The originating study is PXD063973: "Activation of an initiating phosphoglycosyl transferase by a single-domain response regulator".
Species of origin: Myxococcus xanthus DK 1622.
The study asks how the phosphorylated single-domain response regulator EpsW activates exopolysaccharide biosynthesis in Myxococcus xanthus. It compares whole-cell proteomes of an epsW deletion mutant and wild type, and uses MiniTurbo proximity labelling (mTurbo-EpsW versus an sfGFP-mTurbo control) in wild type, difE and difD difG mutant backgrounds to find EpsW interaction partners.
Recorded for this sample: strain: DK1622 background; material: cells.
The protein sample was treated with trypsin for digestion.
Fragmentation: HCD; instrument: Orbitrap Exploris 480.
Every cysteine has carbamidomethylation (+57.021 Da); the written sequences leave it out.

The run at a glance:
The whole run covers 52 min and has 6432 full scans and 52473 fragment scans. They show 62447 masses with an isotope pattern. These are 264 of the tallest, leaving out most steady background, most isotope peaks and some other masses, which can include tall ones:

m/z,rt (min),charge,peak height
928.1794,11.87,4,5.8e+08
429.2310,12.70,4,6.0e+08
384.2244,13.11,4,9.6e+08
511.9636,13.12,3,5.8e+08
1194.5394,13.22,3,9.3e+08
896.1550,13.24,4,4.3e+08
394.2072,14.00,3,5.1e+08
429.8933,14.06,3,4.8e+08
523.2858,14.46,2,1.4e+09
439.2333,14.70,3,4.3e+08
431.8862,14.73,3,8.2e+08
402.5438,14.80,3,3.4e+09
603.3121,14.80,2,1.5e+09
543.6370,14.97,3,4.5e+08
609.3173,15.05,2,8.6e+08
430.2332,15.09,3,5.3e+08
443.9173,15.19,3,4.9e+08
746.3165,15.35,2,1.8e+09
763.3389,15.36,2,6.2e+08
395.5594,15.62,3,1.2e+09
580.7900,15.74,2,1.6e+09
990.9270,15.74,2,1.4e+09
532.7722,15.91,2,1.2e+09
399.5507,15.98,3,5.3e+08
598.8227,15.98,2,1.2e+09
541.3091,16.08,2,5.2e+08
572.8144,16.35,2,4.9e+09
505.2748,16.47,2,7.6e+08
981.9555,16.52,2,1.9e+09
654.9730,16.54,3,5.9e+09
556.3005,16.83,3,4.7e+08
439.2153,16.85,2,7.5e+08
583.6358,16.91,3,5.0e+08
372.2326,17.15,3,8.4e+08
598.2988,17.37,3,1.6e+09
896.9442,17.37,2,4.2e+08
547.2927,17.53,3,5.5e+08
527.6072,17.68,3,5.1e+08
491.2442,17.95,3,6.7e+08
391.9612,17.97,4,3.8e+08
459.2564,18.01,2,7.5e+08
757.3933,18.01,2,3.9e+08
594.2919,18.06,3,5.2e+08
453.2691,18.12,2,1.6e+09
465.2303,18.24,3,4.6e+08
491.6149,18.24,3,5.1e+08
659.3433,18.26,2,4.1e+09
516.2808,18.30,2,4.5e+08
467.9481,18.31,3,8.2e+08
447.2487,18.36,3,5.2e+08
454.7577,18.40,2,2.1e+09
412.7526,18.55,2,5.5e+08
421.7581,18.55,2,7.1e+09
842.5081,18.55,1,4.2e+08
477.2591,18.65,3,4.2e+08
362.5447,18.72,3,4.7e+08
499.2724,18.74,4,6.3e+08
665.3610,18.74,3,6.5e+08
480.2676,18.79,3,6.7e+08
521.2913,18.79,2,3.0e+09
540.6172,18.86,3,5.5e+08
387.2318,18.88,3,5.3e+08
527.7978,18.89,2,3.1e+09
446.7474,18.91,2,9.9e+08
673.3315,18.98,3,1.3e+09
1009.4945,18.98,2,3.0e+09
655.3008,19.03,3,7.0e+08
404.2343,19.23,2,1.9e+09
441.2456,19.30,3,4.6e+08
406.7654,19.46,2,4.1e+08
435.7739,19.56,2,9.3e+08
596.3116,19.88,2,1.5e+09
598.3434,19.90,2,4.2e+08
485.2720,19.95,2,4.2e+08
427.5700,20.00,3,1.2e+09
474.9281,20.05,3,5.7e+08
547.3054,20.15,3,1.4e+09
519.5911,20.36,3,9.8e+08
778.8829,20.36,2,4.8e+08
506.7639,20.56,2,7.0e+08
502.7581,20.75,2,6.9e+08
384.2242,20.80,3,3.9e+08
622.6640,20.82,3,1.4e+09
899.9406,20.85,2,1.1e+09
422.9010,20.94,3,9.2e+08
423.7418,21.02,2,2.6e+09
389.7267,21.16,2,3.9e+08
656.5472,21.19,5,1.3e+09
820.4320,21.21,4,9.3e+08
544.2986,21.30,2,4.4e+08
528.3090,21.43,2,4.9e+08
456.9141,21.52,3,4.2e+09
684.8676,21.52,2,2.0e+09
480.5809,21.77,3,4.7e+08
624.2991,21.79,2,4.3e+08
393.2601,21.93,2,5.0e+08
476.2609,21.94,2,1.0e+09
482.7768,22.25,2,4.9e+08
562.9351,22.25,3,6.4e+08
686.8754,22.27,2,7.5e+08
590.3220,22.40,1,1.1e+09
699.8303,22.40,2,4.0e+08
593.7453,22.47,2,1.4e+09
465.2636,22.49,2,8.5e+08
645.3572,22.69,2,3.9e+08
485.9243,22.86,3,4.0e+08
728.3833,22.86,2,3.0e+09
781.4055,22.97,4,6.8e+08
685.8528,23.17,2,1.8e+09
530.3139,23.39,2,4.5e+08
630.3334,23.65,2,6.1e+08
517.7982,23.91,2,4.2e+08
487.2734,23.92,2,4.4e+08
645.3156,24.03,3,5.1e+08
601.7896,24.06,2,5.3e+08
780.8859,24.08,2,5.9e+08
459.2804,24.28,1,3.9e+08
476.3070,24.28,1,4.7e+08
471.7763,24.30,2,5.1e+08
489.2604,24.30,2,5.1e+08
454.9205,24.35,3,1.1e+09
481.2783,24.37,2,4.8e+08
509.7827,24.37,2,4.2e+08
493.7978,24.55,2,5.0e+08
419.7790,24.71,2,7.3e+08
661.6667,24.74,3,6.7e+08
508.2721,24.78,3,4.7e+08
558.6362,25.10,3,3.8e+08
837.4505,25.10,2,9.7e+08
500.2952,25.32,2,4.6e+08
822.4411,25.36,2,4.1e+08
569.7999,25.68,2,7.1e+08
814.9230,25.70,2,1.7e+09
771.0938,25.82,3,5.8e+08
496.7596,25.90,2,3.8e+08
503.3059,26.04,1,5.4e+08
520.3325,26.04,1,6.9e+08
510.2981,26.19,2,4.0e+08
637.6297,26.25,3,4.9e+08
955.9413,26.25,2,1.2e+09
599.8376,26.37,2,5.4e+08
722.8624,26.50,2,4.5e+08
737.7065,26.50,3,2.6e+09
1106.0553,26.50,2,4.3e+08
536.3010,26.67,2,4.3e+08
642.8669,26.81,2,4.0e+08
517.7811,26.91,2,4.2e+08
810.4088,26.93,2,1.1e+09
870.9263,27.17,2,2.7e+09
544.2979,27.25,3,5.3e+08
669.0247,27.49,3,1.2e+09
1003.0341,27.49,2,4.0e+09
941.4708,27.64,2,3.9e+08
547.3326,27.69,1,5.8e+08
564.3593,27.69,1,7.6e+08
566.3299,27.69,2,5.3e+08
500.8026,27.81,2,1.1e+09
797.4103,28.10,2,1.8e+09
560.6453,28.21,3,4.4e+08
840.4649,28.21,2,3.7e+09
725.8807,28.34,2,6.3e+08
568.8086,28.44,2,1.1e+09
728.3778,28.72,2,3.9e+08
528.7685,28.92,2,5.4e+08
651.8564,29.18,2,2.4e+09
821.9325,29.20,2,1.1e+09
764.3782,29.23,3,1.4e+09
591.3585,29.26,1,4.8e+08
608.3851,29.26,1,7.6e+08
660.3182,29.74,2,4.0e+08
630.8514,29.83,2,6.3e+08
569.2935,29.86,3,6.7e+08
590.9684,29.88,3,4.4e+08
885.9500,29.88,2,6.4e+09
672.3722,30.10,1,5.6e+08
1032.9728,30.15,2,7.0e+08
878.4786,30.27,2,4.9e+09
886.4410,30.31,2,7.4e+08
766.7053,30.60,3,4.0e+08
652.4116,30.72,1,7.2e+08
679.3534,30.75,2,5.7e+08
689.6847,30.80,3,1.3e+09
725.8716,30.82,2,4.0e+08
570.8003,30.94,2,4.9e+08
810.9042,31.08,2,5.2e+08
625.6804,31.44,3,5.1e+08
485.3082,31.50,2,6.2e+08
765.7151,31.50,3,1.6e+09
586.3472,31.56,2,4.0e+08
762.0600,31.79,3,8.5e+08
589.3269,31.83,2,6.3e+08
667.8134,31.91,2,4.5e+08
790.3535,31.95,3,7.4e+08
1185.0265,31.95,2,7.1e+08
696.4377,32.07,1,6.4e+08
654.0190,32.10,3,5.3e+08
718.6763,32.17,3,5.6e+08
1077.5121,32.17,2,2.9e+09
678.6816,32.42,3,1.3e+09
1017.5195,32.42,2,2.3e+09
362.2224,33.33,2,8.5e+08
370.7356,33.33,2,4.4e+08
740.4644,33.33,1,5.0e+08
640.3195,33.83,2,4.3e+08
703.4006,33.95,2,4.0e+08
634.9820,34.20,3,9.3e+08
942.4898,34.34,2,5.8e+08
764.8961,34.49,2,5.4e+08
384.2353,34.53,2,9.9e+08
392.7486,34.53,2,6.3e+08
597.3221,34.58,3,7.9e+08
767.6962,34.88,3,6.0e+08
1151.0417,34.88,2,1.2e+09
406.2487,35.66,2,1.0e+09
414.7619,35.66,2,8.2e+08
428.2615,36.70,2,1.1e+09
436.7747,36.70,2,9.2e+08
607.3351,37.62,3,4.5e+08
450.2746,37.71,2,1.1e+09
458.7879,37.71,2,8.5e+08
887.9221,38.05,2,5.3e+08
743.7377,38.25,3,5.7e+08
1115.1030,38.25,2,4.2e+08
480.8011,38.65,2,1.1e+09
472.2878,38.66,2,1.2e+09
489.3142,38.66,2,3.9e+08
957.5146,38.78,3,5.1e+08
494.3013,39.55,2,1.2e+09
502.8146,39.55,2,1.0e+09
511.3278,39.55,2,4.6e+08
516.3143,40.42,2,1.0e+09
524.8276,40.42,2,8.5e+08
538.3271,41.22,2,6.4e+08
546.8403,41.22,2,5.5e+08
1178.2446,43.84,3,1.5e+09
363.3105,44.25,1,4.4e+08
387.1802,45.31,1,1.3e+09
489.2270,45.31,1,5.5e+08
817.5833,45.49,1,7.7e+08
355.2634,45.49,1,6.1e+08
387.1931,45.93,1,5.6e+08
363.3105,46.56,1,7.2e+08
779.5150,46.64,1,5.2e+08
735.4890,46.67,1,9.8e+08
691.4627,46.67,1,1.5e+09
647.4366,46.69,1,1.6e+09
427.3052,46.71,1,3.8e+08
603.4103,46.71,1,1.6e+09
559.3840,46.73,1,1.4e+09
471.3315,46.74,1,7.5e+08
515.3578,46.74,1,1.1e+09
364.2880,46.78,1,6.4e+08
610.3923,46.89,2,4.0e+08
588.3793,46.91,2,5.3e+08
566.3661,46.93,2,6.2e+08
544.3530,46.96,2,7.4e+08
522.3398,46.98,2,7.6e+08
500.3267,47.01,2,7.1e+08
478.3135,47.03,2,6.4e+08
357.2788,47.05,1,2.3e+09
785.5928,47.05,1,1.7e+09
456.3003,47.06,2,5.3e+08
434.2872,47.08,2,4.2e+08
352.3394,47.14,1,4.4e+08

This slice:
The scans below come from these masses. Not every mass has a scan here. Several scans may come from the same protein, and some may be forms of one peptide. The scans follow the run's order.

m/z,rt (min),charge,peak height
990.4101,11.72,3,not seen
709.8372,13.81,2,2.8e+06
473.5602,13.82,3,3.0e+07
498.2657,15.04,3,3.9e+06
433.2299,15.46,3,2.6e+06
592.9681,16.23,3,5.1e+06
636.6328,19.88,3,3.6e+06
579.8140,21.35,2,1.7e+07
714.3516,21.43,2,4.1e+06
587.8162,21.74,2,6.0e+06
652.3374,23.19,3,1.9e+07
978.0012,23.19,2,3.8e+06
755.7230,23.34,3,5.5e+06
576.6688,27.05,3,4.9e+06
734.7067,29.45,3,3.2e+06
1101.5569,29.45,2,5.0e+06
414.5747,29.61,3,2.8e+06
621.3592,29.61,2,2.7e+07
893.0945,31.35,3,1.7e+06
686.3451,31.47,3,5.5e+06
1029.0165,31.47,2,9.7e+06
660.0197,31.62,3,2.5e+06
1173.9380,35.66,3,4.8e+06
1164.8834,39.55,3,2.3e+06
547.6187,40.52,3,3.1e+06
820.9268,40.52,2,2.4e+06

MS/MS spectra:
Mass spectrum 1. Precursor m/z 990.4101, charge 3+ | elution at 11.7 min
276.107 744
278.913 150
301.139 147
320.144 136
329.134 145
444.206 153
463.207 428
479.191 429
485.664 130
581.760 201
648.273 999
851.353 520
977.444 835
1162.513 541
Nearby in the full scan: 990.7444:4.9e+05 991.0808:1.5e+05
Peak labels: -
Best hit: unknown

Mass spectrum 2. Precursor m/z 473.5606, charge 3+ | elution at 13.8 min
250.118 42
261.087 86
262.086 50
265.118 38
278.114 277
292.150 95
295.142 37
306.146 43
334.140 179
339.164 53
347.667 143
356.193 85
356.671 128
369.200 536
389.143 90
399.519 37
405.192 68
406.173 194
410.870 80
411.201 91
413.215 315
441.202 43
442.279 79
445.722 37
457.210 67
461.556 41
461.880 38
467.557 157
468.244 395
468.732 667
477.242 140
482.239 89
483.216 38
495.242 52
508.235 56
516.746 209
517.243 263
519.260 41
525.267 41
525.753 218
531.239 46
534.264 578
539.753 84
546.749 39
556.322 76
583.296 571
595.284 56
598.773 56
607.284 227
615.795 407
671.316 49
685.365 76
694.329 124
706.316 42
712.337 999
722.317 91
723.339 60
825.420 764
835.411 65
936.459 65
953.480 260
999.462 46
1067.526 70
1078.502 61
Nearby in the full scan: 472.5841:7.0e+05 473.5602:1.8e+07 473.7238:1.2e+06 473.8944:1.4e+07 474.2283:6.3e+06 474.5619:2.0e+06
Peak labels: 369.20: y3, 583.30: y5, 292.15: y5^2, 712.34: y6, 356.67: y6^2, 825.42: y7, 413.22: y7^2, 953.48: y8, 477.24: y8^2, 1067.53: y9, 534.26: y9^2, 615.80: y10^2, 694.33: y6-H2O, 347.67: y6-H2O^2, 936.46: y8-NH3, 468.73: y8-NH3^2, 525.75: y9-NH3^2, 607.28: y10-NH3^2, 334.14: b3-H2O, 467.56: prec-H2O^3, 250.12: int YN-CO, 265.12: int TY, 278.11: int YN, 356.19: int NQL, 406.17: int YNQ
Best hit: STYNQLEDVHGR - 0.99
Source protein: DUF1611 domain-containing protein (MXAN_5109, Q1D260)

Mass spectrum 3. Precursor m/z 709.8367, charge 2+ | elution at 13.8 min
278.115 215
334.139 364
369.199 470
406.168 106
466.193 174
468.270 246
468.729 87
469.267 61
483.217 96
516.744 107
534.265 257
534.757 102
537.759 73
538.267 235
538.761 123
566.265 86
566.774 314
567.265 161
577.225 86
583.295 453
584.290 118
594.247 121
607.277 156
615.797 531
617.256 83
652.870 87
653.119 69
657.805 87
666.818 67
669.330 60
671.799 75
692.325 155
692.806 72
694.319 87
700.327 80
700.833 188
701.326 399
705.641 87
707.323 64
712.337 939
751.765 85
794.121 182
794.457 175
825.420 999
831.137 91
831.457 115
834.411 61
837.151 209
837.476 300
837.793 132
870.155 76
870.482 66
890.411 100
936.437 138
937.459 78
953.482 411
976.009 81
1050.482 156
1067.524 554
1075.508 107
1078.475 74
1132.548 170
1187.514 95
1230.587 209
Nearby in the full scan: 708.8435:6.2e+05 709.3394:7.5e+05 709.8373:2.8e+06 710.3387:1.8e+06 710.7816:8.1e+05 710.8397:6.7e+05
The same neutral mass as scan 2, at another charge and at about the same time. Recurring here: scan 2's y3, y5, y6, y7, y8, y9, y9^2 and y10^2.
Peak labels: 369.20: y3, 468.27: y4, 583.30: y5, 712.34: y6, 825.42: y7, 953.48: y8, 1067.52: y9, 534.27: y9^2, 1230.59: y10, 615.80: y10^2, 466.19: b4, 594.25: b5, 1050.48: b9, 566.27: y5-NH3, 468.73: y8-NH3^2, 657.81: y11-NH3^2, 334.14: b3-H2O, 577.23: b5-NH3, 700.83: prec-H2O^2, 701.33: prec-NH3^2, 278.12: int YN
Best hit: STYNQLEDVHGR - 0.99
Source protein: DUF1611 domain-containing protein (MXAN_5109, Q1D260)

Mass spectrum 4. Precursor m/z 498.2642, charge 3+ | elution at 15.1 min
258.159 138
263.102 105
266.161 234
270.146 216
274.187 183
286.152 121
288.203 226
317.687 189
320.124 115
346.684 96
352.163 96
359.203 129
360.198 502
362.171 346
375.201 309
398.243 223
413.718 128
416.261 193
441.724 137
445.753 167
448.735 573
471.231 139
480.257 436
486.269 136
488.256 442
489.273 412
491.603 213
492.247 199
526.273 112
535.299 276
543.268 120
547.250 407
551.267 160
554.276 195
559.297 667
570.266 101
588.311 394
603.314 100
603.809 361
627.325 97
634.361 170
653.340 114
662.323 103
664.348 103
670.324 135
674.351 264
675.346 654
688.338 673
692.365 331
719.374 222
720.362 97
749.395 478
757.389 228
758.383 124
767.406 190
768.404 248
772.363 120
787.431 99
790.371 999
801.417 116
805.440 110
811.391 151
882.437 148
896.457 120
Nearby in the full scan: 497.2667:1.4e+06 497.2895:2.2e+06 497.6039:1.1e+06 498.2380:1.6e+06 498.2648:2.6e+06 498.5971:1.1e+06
Peak labels: 360.20: y3, 488.26: y4, 559.30: y5, 688.34: y6, 801.42: y7, 492.25: b4, 692.37: b6, 346.68: b6^2, 805.44: b7, 286.15: y2-NH3, 471.23: y4-NH3, 670.32: y6-H2O, 664.35: y12-H2O^2, 258.16: b2-H2O, 674.35: b6-H2O, 675.35: b6-NH3, 787.43: b7-H2O
Best hit: FKSEVTIEAQGQR - 0.99
Source protein: Phosphocarrier protein HPR (ptsH, Q1CY70)

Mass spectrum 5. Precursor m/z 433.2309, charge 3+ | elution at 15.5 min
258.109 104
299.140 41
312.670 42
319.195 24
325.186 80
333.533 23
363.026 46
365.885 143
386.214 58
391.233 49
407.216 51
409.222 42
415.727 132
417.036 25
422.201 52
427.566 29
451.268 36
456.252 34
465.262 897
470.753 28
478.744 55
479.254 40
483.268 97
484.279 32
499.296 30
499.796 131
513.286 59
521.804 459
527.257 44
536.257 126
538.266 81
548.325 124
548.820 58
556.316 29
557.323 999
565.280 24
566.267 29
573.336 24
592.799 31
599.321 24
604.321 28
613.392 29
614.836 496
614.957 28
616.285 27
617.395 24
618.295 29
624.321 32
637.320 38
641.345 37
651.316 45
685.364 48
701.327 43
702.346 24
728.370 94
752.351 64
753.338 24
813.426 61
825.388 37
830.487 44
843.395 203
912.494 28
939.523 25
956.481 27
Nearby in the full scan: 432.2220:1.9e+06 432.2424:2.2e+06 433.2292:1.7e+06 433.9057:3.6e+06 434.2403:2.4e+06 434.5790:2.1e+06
Peak labels: 319.20: y3, 456.25: y4, 641.35: y6, 728.37: y7, 843.40: y8, 422.20: y8^2, 956.48: y9, 478.74: y9^2, 536.26: y10^2, 592.80: y11^2, 527.26: y10-H2O^2, 825.39: b8-NH3
Best hit: LIDLDSQGHATK - 0.90
Source protein: Cell division protein PomZ (pomZ, Q1DEM0)

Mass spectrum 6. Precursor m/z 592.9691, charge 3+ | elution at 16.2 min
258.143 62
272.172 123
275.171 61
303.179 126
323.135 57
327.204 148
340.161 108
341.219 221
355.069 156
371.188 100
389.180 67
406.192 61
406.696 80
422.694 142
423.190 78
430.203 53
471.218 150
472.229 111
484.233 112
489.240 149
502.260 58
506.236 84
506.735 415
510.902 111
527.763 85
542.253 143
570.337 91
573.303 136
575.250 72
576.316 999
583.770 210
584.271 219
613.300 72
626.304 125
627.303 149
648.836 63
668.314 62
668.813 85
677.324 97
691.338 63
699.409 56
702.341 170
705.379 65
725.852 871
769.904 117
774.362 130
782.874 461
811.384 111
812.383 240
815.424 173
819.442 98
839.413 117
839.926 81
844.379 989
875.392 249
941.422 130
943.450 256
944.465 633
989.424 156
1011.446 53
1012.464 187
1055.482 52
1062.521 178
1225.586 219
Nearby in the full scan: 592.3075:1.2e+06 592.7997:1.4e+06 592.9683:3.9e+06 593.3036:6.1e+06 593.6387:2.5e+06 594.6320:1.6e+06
Peak labels: 275.17: y2, 576.32: y5, 691.34: y6, 819.44: y7, 1062.52: y10, 1225.59: y11, 613.30: y11^2, 677.32: y12^2, 725.85: y13^2, 782.87: y14^2, 839.41: y15^2, 327.20: b3, 258.14: y2-NH3, 668.31: y12-H2O^2, 668.81: y12-NH3^2, 774.36: y14-NH3^2, 941.42: b9-NH3, 340.16: int NPQ, 389.18: int PQY, 575.25: int PQYGE
Best hit: VLNPQYGEGKDPGFQK - 0.99
Source protein: non-specific serine/threonine protein kinase (MXAN_6043, Q1CZJ5)
Likely interfering peptide: LQELEATEPR, charge 2, m/z 593.31; its peaks: 272.17: y2, 502.26: y4, 573.30: y5, 702.34: y6, 815.42: y7, 944.47: y8

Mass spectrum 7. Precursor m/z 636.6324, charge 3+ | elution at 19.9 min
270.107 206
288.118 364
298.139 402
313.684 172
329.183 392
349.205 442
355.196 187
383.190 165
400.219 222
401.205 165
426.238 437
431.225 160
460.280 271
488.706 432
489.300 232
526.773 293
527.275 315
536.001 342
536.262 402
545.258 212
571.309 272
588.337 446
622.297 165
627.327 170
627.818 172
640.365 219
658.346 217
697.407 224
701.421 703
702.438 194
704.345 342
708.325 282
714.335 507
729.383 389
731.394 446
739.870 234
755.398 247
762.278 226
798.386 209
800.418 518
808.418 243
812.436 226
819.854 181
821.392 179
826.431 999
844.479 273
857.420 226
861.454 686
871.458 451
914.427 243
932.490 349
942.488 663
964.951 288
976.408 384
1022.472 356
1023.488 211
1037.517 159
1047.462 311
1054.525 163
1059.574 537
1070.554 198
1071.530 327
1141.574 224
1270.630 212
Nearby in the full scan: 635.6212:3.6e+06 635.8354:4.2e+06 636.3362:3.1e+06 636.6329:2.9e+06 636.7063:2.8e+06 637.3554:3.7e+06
Peak labels: 460.28: y4, 588.34: y5, 701.42: y6, 861.45: y7, 932.49: y8, 976.41: b9, 488.71: b9^2, 571.31: y5-NH3
Best hit: LTCKGDDADACLQELAK - 0.90
Source protein: Phosphocarrier protein HPR (ptsH, Q1CY70)
Likely interfering peptide: SLQAAAALADDPK, charge 2, m/z 635.84; its peaks: 329.18: b3, 400.22: b4, 545.26: y5, 658.35: y6, 729.38: y7, 800.42: y8, 871.46: y9, 942.49: y10, 1070.55: y11

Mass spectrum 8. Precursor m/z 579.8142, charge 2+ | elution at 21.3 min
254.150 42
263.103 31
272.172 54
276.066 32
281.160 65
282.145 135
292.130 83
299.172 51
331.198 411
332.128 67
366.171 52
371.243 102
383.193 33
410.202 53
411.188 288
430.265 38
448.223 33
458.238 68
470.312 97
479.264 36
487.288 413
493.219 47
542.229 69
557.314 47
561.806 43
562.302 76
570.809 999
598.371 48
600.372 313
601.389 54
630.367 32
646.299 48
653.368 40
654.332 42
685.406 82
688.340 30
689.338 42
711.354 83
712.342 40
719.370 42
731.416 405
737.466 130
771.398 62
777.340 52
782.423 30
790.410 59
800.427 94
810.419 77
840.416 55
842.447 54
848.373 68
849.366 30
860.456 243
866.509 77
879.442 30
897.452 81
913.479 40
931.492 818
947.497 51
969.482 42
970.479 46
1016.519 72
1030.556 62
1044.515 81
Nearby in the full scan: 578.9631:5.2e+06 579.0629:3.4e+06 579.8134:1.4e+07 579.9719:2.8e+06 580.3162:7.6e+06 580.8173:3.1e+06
Peak labels: 331.20: y3, 430.27: y4, 487.29: y5, 600.37: y6, 731.42: y7, 860.46: y8, 931.49: y9, 1030.56: y10, 299.17: b3, 842.45: y8-H2O, 913.48: y9-H2O, 281.16: b3-H2O, 282.15: b3-NH3, 410.20: b4-H2O, 411.19: b4-NH3, 542.23: b5-NH3, 654.33: b6-H2O, 711.35: b7-H2O, 810.42: b8-H2O, 897.45: b9-H2O, 570.81: prec-H2O^2, 332.13: int AEM
Best hit: QVAEMLGVSPK - 0.99
Source protein: Cell division protein PomZ (pomZ, Q1DEM0)

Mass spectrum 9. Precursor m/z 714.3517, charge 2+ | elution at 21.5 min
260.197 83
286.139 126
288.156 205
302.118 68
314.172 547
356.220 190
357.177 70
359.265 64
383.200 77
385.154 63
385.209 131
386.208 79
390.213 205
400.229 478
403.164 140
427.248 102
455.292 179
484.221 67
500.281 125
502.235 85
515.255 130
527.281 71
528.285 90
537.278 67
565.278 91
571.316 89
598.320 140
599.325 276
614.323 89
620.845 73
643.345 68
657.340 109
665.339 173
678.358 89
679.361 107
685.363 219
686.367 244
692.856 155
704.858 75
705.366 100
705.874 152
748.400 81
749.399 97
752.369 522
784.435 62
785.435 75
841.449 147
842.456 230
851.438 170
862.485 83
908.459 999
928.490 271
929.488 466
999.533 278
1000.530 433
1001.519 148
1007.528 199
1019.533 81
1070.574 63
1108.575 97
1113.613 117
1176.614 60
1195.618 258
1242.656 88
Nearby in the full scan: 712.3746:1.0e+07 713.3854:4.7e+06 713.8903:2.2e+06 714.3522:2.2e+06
Peak labels: 390.21: y4, 537.28: y5, 665.34: y7, 752.37: y8, 851.44: y9, 908.46: y10, 1007.53: y11, 1108.58: y12, 1195.62: y13, 302.12: b3-H2O, 403.16: b4-H2O, 502.24: b5-H2O, 288.16: int STV
Best hit: TMSTVGVSGAFSGAR - 0.99
Source protein: non-specific serine/threonine protein kinase (MXAN_6043, Q1CZJ5)
Likely interfering peptide: IAELASGVAVDPQR, charge 2, m/z 713.38; its peaks: 314.17: b3, 400.23: y3, 515.26: y4, 614.32: y5, 685.36: y6, 784.44: y7, 841.45: y8, 928.49: y9

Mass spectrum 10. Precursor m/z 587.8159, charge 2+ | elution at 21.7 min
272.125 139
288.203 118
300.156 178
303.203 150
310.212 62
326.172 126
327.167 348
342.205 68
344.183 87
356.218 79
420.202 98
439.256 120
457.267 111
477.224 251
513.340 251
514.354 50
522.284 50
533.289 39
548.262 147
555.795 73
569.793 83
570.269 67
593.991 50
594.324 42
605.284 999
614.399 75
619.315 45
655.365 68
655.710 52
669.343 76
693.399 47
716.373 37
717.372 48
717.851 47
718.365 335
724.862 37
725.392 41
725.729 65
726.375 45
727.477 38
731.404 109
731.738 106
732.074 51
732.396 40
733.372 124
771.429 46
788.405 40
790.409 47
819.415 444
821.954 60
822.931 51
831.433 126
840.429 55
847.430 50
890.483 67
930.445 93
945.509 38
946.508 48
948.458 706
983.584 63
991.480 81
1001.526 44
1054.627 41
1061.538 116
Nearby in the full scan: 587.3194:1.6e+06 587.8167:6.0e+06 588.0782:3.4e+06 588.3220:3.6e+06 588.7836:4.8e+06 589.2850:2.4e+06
Peak labels: 420.20: y4, 477.22: y5, 548.26: y6, 605.28: y7, 718.37: y8, 819.42: y9, 948.46: y10, 1061.54: y11, 356.22: b3, 457.27: b4, 930.45: y10-H2O, 439.26: b4-H2O, 326.17: int LET-H2O, 344.18: int LET
Best hit: ILETLGAGGMGR - 0.99
Source protein: non-specific serine/threonine protein kinase (MXAN_6043, Q1CZJ5)
Likely interfering peptide: GVDLALHTHVNHAQQLTPLVGK, charge 4, m/z 587.83; its peaks: 272.13: b3, 303.20: y3, 513.34: y5, 727.48: y7, 983.58: y9, 1054.63: y10

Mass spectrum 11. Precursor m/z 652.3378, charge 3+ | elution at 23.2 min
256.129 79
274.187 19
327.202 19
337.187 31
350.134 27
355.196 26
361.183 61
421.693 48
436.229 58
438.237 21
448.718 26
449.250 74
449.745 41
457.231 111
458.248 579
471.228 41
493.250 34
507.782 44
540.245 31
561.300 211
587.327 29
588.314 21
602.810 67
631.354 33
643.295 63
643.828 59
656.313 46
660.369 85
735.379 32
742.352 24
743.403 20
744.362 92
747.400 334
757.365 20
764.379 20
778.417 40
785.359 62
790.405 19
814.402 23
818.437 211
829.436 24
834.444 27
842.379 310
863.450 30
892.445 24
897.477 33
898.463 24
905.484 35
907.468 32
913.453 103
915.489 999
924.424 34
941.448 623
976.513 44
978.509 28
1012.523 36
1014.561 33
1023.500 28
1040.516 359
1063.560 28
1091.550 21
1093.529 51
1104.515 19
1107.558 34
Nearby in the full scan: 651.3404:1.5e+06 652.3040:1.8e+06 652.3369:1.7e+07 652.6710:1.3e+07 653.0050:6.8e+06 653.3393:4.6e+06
Peak labels: 361.18: y3, 561.30: y5, 660.37: y6, 747.40: y7, 818.44: y8, 915.49: y9, 458.25: y9^2, 1014.56: y10, 507.78: y10^2, 436.23: b4, 493.25: b5, 656.31: b6, 785.36: b7, 842.38: b8, 421.69: b8^2, 941.45: b9, 471.23: b9^2, 1040.52: b10, 897.48: y9-H2O, 898.46: y9-NH3, 924.42: b9-NH3, 757.37: a7, 913.45: a9, 1012.52: a10, 256.13: int PAS, 350.13: int GYE, 355.20: int VPAS
Best hit: NALHGYEGVVPASVTVGER - 0.99
Source protein: DUF1611 domain-containing protein (MXAN_5109, Q1D260)

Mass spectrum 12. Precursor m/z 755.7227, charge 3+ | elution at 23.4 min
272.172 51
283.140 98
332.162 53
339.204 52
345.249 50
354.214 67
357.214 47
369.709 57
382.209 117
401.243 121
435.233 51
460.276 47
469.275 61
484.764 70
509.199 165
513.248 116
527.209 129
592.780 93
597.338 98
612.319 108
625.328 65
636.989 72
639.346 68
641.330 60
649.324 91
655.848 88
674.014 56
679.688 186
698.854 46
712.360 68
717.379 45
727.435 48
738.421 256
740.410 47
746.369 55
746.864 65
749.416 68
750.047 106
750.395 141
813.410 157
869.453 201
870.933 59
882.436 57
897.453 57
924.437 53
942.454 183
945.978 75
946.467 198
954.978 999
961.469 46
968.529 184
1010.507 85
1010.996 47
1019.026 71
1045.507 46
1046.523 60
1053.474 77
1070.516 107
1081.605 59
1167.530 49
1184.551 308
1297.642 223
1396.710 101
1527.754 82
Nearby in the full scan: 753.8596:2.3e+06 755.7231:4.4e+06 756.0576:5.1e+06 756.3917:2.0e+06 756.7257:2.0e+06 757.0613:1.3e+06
Peak labels: 345.25: y3, 460.28: y4, 597.34: y5, 712.36: y6, 813.41: y7, 942.45: y8, 1070.52: y9, 1184.55: y10, 592.78: y10^2, 1297.64: y11, 649.32: y11^2, 1396.71: y12, 698.85: y12^2, 1527.75: y13, 870.93: y15^2, 954.98: y17^2, 636.99: y17^3, 1019.03: y18^2, 679.69: y18^3, 717.38: y19^3, 357.21: b3, 639.35: b6, 738.42: b7, 369.71: b7^2, 869.45: b8, 435.23: b8^2, 968.53: b9, 484.76: b9^2, 1081.61: b10, 1010.51: b18^2, 924.44: y8-H2O, 1053.47: y9-NH3, 1167.53: y10-NH3, 897.45: y16-H2O^2, 945.98: y17-H2O^2, 946.47: y17-NH3^2, 339.20: b3-H2O, 750.05: prec-NH3^3, 283.14: int PAN, 382.21: int PANV, 513.25: int PANVM, 612.32: int PANVMV
Best hit: DLKPANVMVLNQETDHDVVK - 0.99
Source protein: non-specific serine/threonine protein kinase (MXAN_6043, Q1CZJ5)

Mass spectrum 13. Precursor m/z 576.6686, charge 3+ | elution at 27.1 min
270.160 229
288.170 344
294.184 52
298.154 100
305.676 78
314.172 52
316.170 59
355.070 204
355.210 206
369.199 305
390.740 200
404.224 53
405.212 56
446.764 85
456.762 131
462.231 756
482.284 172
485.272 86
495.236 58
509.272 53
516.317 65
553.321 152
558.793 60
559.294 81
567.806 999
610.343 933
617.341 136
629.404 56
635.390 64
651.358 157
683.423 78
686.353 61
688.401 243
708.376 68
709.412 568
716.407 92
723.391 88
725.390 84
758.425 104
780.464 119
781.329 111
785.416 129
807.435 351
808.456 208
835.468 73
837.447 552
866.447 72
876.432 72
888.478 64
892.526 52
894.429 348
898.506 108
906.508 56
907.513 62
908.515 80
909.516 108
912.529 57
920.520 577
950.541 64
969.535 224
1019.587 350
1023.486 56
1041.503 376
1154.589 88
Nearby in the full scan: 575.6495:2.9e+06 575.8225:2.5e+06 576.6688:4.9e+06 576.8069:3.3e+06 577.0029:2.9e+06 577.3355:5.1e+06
Peak labels: 369.20: y3, 482.28: y4, 553.32: y5, 610.34: y6, 305.68: y6^2, 709.41: y7, 355.21: y7^2, 651.36: y13^2, 758.43: y15^2, 635.39: b6, 807.44: b8, 404.22: b8^2, 920.52: b9, 1019.59: b10, 892.53: a9
Best hit: LVTLHAGDIVVGALGHR - 0.99
Source protein: DUF1611 domain-containing protein (MXAN_5109, Q1D260)

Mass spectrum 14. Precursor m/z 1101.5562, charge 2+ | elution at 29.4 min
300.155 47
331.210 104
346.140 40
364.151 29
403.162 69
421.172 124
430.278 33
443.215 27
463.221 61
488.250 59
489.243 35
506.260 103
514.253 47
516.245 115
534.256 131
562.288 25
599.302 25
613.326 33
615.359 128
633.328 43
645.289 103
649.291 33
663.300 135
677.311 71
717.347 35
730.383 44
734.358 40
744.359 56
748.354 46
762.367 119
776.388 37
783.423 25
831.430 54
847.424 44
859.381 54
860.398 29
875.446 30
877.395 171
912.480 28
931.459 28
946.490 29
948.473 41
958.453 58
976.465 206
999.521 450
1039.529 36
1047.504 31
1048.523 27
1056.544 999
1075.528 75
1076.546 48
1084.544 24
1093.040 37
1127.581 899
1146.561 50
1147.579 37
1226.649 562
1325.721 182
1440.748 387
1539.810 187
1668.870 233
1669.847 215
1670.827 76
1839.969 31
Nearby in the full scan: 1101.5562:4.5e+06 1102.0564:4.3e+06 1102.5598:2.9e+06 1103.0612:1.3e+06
Peak labels: 331.21: y3, 430.28: y4, 615.36: y6, 730.38: y7, 831.43: y8, 999.52: y10, 1056.54: y11, 1127.58: y12, 1226.65: y13, 1325.72: y14, 1440.75: y15, 1539.81: y16, 1668.87: y17, 364.15: b3, 421.17: b4, 534.26: b5, 663.30: b6, 762.37: b7, 877.40: b8, 976.47: b9, 1075.53: b10, 1146.56: b11, 1039.53: y11-NH3, 346.14: b3-H2O, 403.16: b4-H2O, 516.25: b5-H2O, 645.29: b6-H2O, 744.36: b7-H2O, 859.38: b8-H2O, 958.45: b9-H2O, 506.26: a5, 948.47: a9, 1093.04: prec-NH3^2, 300.16: int GIE, 443.22: int EVDV, 463.22: int YGIE
Best hit: EAYGIEVDVVAGPATDNAVGVR - 0.99
Source protein: DUF1611 domain-containing protein (MXAN_5109, Q1D260)

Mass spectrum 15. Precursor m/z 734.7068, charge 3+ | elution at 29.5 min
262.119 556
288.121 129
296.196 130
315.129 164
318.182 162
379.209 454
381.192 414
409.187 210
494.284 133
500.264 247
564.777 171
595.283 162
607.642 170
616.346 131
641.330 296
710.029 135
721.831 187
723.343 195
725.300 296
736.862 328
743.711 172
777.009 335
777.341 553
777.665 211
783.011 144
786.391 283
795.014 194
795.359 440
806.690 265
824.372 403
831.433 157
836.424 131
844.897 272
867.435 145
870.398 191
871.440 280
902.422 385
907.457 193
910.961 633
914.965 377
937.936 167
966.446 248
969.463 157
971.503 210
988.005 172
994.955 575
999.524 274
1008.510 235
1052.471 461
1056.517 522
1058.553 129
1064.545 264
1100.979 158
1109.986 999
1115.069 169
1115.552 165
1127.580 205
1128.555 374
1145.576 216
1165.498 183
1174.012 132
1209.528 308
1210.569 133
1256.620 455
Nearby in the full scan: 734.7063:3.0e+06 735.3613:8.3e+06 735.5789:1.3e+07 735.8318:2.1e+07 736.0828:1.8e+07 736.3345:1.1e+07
Same neutral mass as scan 14, in a different charge state and at about the same time. Recurring here: that scan's y8, y10 and y12.
Peak labels: 831.43: y8, 999.52: y10, 500.26: y10^2, 1127.58: y12, 910.96: y19-H2O^2, 1128.56: b11-H2O
Best hit: EAYGIEVDVVAGPATDNAVGVR - 0.60
Source protein: DUF1611 domain-containing protein (MXAN_5109, Q1D260), if the peptide is right
Likely interfering peptide: GFGFIAQDDGGADVFCHHTAIQTDGFR, charge 4, m/z 735.58; its peaks: 262.12: b3, 379.21: y3, 409.19: b4, 595.28: y5, 723.34: y6, 836.42: y7, 907.46: y8, 1008.51: y9, 1145.58: y10

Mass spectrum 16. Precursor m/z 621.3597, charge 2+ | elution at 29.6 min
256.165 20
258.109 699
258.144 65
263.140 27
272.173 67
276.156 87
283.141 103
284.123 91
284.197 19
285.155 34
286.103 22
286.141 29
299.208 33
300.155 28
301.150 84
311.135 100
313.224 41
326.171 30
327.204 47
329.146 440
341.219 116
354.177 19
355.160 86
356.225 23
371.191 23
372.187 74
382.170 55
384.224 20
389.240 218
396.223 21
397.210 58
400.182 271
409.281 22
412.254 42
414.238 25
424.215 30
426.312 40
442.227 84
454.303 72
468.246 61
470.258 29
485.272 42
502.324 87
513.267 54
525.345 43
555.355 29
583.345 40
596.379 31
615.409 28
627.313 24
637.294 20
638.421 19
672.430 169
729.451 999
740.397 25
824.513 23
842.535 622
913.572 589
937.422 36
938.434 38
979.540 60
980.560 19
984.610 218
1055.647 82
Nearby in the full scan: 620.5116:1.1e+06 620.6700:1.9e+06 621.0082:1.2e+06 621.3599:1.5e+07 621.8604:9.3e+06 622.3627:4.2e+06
Peak labels: 276.16: y2, 389.24: y3, 502.32: y4, 615.41: y5, 672.43: y6, 729.45: y7, 842.54: y8, 913.57: y9, 984.61: y10, 1055.65: y11, 258.11: b3, 329.15: b4, 400.18: b5, 513.27: b6, 627.31: b8, 740.40: b9, 258.14: y2-H2O, 356.23: y7-H2O^2, 311.14: b4-H2O, 382.17: b5-H2O, 301.15: a4, 372.19: a5, 485.27: a6, 256.17: int AAL, 284.20: int GLI, 327.20: int AAAL, 341.22: int LGGL
Best hit: ADAAALGGLILEK - 0.99
Source protein: DUF1611 domain-containing protein (MXAN_5109, Q1D260)

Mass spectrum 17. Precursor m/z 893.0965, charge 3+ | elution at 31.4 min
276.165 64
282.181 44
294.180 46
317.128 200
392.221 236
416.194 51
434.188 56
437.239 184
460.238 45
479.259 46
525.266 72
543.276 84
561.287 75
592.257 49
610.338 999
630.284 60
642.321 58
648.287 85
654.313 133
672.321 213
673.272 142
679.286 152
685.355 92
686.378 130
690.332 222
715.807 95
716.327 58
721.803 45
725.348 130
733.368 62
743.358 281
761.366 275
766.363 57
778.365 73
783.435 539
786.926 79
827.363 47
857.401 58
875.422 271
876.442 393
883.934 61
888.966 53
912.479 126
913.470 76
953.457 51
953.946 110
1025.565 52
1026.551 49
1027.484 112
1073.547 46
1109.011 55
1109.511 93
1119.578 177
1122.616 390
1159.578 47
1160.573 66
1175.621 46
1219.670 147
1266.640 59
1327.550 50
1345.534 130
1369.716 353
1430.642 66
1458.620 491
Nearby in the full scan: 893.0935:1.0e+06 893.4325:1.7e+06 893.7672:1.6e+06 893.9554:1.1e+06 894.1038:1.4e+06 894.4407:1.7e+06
Peak labels: 276.17: y2, 686.38: y6, 783.44: y7, 392.22: y7^2, 912.48: y8, 1025.57: y9, 1122.62: y10, 1219.67: y11, 610.34: y11^2, 1345.53: b12, 673.27: b12^2, 1458.62: b13, 282.18: int PAL, 437.24: int PPLE
Best hit: MGPVESFSHEEDLPPLEPPALETR - 0.90
Source protein: Uncharacterized protein (MXAN_6189, Q1CZ53)

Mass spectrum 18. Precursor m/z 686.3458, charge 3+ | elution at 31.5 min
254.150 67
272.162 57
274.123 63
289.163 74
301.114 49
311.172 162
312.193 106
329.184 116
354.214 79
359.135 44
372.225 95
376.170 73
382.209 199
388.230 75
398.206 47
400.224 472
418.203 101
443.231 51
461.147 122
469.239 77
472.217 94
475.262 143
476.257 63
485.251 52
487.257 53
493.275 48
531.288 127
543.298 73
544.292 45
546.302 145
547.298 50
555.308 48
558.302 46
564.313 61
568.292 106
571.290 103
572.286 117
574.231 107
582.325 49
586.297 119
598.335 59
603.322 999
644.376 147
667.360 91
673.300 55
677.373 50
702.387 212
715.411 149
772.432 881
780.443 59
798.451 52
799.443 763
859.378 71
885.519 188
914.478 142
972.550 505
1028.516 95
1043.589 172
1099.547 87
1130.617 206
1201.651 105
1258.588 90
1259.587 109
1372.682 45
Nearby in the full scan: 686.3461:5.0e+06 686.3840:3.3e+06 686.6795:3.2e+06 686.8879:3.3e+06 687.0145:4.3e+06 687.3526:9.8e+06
Peak labels: 388.23: y4, 475.26: y5, 546.30: y6, 603.32: y7, 702.39: y8, 799.44: y9, 914.48: y10, 1028.52: y11, 1099.55: y12, 1259.59: y13, 1372.68: y14, 272.16: b3, 329.18: b4, 400.22: b5, 586.30: b6, 798.45: b8, 1258.59: b12, 254.15: b3-H2O, 311.17: b4-H2O, 382.21: b5-H2O, 568.29: b6-H2O, 667.36: b7-H2O, 780.44: b8-H2O, 372.23: a5, 558.30: a6, 274.12: int LC, 301.11: int AND, 461.15: int CAND, 469.24: int PVGASG
Best hit: SLAGAWVLCANDPVGASGGVR - 0.99
Source protein: DUF1611 domain-containing protein (MXAN_5109, Q1D260)
Likely interfering peptide: GLASASIGALLENR, charge 2, m/z 686.38; its peaks: 289.16: y2, 418.20: y3, 531.29: y4, 644.38: y5, 715.41: y6, 772.43: y7, 885.52: y8, 972.55: y9, 1043.59: y10, 1130.62: y11, 1201.65: y12

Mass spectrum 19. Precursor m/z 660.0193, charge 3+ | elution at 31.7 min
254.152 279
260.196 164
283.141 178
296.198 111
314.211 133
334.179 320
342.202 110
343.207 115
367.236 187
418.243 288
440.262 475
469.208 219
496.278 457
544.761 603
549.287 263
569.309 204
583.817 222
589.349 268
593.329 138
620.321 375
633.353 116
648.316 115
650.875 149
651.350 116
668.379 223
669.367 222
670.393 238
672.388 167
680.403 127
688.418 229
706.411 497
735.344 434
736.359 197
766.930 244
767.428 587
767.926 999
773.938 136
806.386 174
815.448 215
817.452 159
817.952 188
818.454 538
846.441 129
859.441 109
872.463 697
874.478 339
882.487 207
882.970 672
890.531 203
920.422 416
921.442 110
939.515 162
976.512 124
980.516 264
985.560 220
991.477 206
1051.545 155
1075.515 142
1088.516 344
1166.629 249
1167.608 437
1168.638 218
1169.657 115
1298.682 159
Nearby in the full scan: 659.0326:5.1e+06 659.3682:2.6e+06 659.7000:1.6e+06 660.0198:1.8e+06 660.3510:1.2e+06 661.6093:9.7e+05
Peak labels: 418.24: y4, 549.29: y5, 620.32: y6, 735.34: y7, 806.39: y8, 920.42: y9, 991.48: y10, 1088.52: y11, 544.76: y11^2, 680.40: b7, 890.53: b9, 254.15: int PGV, 283.14: int PAN, 342.20: int VLE, 367.24: int LPGV, 469.21: int PANAD, 496.28: int PGVLE, 593.33: int PGVLEP
Best hit: ALPGVLEPLPANADAMAATR - 0.90
Source protein: Serine/threonine-protein kinase pkn3 (pkn3, Q9XBQ0)

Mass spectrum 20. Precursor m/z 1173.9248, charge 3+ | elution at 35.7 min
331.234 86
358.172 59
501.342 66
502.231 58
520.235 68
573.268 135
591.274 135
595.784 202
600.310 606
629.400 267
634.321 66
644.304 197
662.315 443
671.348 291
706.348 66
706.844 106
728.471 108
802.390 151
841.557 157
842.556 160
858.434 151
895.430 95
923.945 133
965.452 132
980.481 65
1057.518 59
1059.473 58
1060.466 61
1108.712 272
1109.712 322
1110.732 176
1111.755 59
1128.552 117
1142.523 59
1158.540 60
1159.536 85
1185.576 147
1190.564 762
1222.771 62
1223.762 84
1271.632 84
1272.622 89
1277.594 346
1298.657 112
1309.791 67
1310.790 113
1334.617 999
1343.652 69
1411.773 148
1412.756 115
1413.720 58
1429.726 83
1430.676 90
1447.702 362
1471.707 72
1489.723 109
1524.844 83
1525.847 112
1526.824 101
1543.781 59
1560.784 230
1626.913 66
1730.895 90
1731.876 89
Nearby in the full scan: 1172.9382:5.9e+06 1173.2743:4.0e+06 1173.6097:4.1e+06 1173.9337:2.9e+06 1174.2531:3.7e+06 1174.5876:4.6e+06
Peak labels: 600.31: y5, 671.35: y6, 802.39: y7, 965.45: y8, 1190.56: y10, 595.78: y10^2, 1277.59: y11, 1334.62: y12, 1447.70: y13, 1560.78: y14, 1730.90: y16, 1429.73: y27^2, 591.27: b6, 662.32: b7, 858.43: b9, 1489.72: b15, 1430.68: y13-NH3, 502.23: b5-H2O, 573.27: b6-H2O, 644.30: b7-H2O, 1471.71: b15-H2O, 634.32: a7, 358.17: int TQAG
Best hit: SFIGDAAPVSQDTSITQAGIILGSPQYMAPEQAR - 0.90
Source protein: non-specific serine/threonine protein kinase (MXAN_6043, Q1CZJ5)

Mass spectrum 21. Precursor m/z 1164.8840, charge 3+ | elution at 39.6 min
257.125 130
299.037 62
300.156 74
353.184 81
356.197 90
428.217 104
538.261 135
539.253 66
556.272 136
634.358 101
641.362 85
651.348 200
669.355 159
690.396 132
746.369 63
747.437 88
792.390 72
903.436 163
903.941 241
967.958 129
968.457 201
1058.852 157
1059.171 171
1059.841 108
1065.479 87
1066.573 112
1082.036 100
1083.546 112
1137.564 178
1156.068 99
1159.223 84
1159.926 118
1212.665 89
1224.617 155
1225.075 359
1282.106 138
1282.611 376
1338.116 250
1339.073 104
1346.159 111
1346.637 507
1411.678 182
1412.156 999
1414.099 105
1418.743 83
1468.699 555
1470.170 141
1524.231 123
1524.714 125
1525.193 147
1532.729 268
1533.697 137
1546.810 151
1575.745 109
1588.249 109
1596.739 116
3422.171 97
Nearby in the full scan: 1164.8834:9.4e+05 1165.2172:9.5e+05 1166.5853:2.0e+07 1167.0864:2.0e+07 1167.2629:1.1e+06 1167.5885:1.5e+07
Peak labels: -
Best hit: unknown

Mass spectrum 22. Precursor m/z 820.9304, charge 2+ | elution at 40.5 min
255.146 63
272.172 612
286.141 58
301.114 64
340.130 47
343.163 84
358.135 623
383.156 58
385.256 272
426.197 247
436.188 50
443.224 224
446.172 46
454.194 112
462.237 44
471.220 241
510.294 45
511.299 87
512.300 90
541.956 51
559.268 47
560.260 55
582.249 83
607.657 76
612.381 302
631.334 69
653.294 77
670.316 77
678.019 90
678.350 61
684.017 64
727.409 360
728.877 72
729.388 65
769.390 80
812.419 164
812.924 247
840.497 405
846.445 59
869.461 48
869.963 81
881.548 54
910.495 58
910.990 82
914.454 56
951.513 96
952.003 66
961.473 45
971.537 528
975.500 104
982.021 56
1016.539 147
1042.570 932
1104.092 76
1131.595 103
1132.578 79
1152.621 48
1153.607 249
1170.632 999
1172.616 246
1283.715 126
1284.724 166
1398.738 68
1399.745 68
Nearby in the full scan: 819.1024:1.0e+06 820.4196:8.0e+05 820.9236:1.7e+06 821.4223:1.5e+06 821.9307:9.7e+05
Peak labels: 272.17: y2, 385.26: y3, 612.38: y5, 727.41: y6, 840.50: y7, 971.54: y8, 1042.57: y9, 1170.63: y10, 1283.72: y11, 1398.74: y12, 358.14: b4, 471.22: b5, 670.32: b7, 255.15: y2-NH3, 1152.62: y10-H2O, 1153.61: y10-NH3, 340.13: b4-H2O, 454.19: b5-NH3, 582.25: b6-NH3, 653.29: b7-NH3, 443.22: a5, 812.42: prec-NH3^2, 301.11: int AND, 343.16: int NDI, 812.92: prec-NH3^2 isotope, 1284.72: y11 isotope, 1399.75: y12 isotope
Best hit: GANDIQAMIDNILPR - 0.90
Source protein: Cell division protein PomZ (pomZ, Q1DEM0)

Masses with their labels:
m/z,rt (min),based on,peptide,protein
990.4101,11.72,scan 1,unknown,-
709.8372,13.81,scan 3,STYNQLEDVHGR,DUF1611 domain-containing protein (Q1D260)
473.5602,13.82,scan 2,STYNQLEDVHGR,DUF1611 domain-containing protein (Q1D260)
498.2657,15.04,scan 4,FKSEVTIEAQGQR,ptsH
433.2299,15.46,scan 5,LIDLDSQGHATK,pomZ
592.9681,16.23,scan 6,VLNPQYGEGKDPGFQK,non-specific serine/threonine protein kinase (Q1CZJ5)
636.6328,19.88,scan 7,LTCKGDDADACLQELAK,ptsH
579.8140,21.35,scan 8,QVAEMLGVSPK,pomZ
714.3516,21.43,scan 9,TMSTVGVSGAFSGAR,non-specific serine/threonine protein kinase (Q1CZJ5)
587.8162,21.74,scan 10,ILETLGAGGMGR,non-specific serine/threonine protein kinase (Q1CZJ5)
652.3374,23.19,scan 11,NALHGYEGVVPASVTVGER,DUF1611 domain-containing protein (Q1D260)
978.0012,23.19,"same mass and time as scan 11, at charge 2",NALHGYEGVVPASVTVGER,DUF1611 domain-containing protein (Q1D260)
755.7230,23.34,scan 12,DLKPANVMVLNQETDHDVVK,non-specific serine/threonine protein kinase (Q1CZJ5)
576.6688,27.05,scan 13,LVTLHAGDIVVGALGHR,DUF1611 domain-containing protein (Q1D260)
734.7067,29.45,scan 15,EAYGIEVDVVAGPATDNAVGVR (uncertain),"DUF1611 domain-containing protein (Q1D260), if the peptide is right"
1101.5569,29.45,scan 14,EAYGIEVDVVAGPATDNAVGVR,DUF1611 domain-containing protein (Q1D260)
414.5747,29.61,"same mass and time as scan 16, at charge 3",ADAAALGGLILEK,DUF1611 domain-containing protein (Q1D260)
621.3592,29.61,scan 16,ADAAALGGLILEK,DUF1611 domain-containing protein (Q1D260)
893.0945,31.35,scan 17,MGPVESFSHEEDLPPLEPPALETR,Uncharacterized protein (Q1CZ53)
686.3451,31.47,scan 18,SLAGAWVLCANDPVGASGGVR,DUF1611 domain-containing protein (Q1D260)
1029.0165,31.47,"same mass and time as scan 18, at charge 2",SLAGAWVLCANDPVGASGGVR,DUF1611 domain-containing protein (Q1D260)
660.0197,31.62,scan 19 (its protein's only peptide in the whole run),ALPGVLEPLPANADAMAATR,pkn3 (rests on one peptide)
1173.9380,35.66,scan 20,SFIGDAAPVSQDTSITQAGIILGSPQYMAPEQAR,non-specific serine/threonine protein kinase (Q1CZJ5)
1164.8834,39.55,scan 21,unknown,-
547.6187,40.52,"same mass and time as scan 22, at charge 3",GANDIQAMIDNILPR,pomZ
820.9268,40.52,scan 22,GANDIQAMIDNILPR,pomZ

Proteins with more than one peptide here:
- Scans 2, 3, 11, 13, 14, 16 and 18: 6 peptides of DUF1611 domain-containing protein (MXAN_5109, Q1D260). These scans cover residues 44-91, 270-290, 294-315 and 330-342 of its 353 residues. Scan 15 may belong here too.
- Scans 4 and 7: 2 peptides of Phosphocarrier protein HPR (ptsH, Q1CY70). These scans cover residues 36-48 and 70-86 of its 96 residues.
- Scans 5, 8 and 22: 3 peptides of Cell division protein PomZ (pomZ, Q1DEM0). These scans cover residues 10-20, 86-97 and 288-302 of its 319 residues.
- Scans 6, 9, 10, 12 and 20: 5 peptides of non-specific serine/threonine protein kinase (MXAN_6043, Q1CZJ5). These scans cover residues 30-41, 58-73, 154-173, 182-215 and 303-317 of its 545 residues.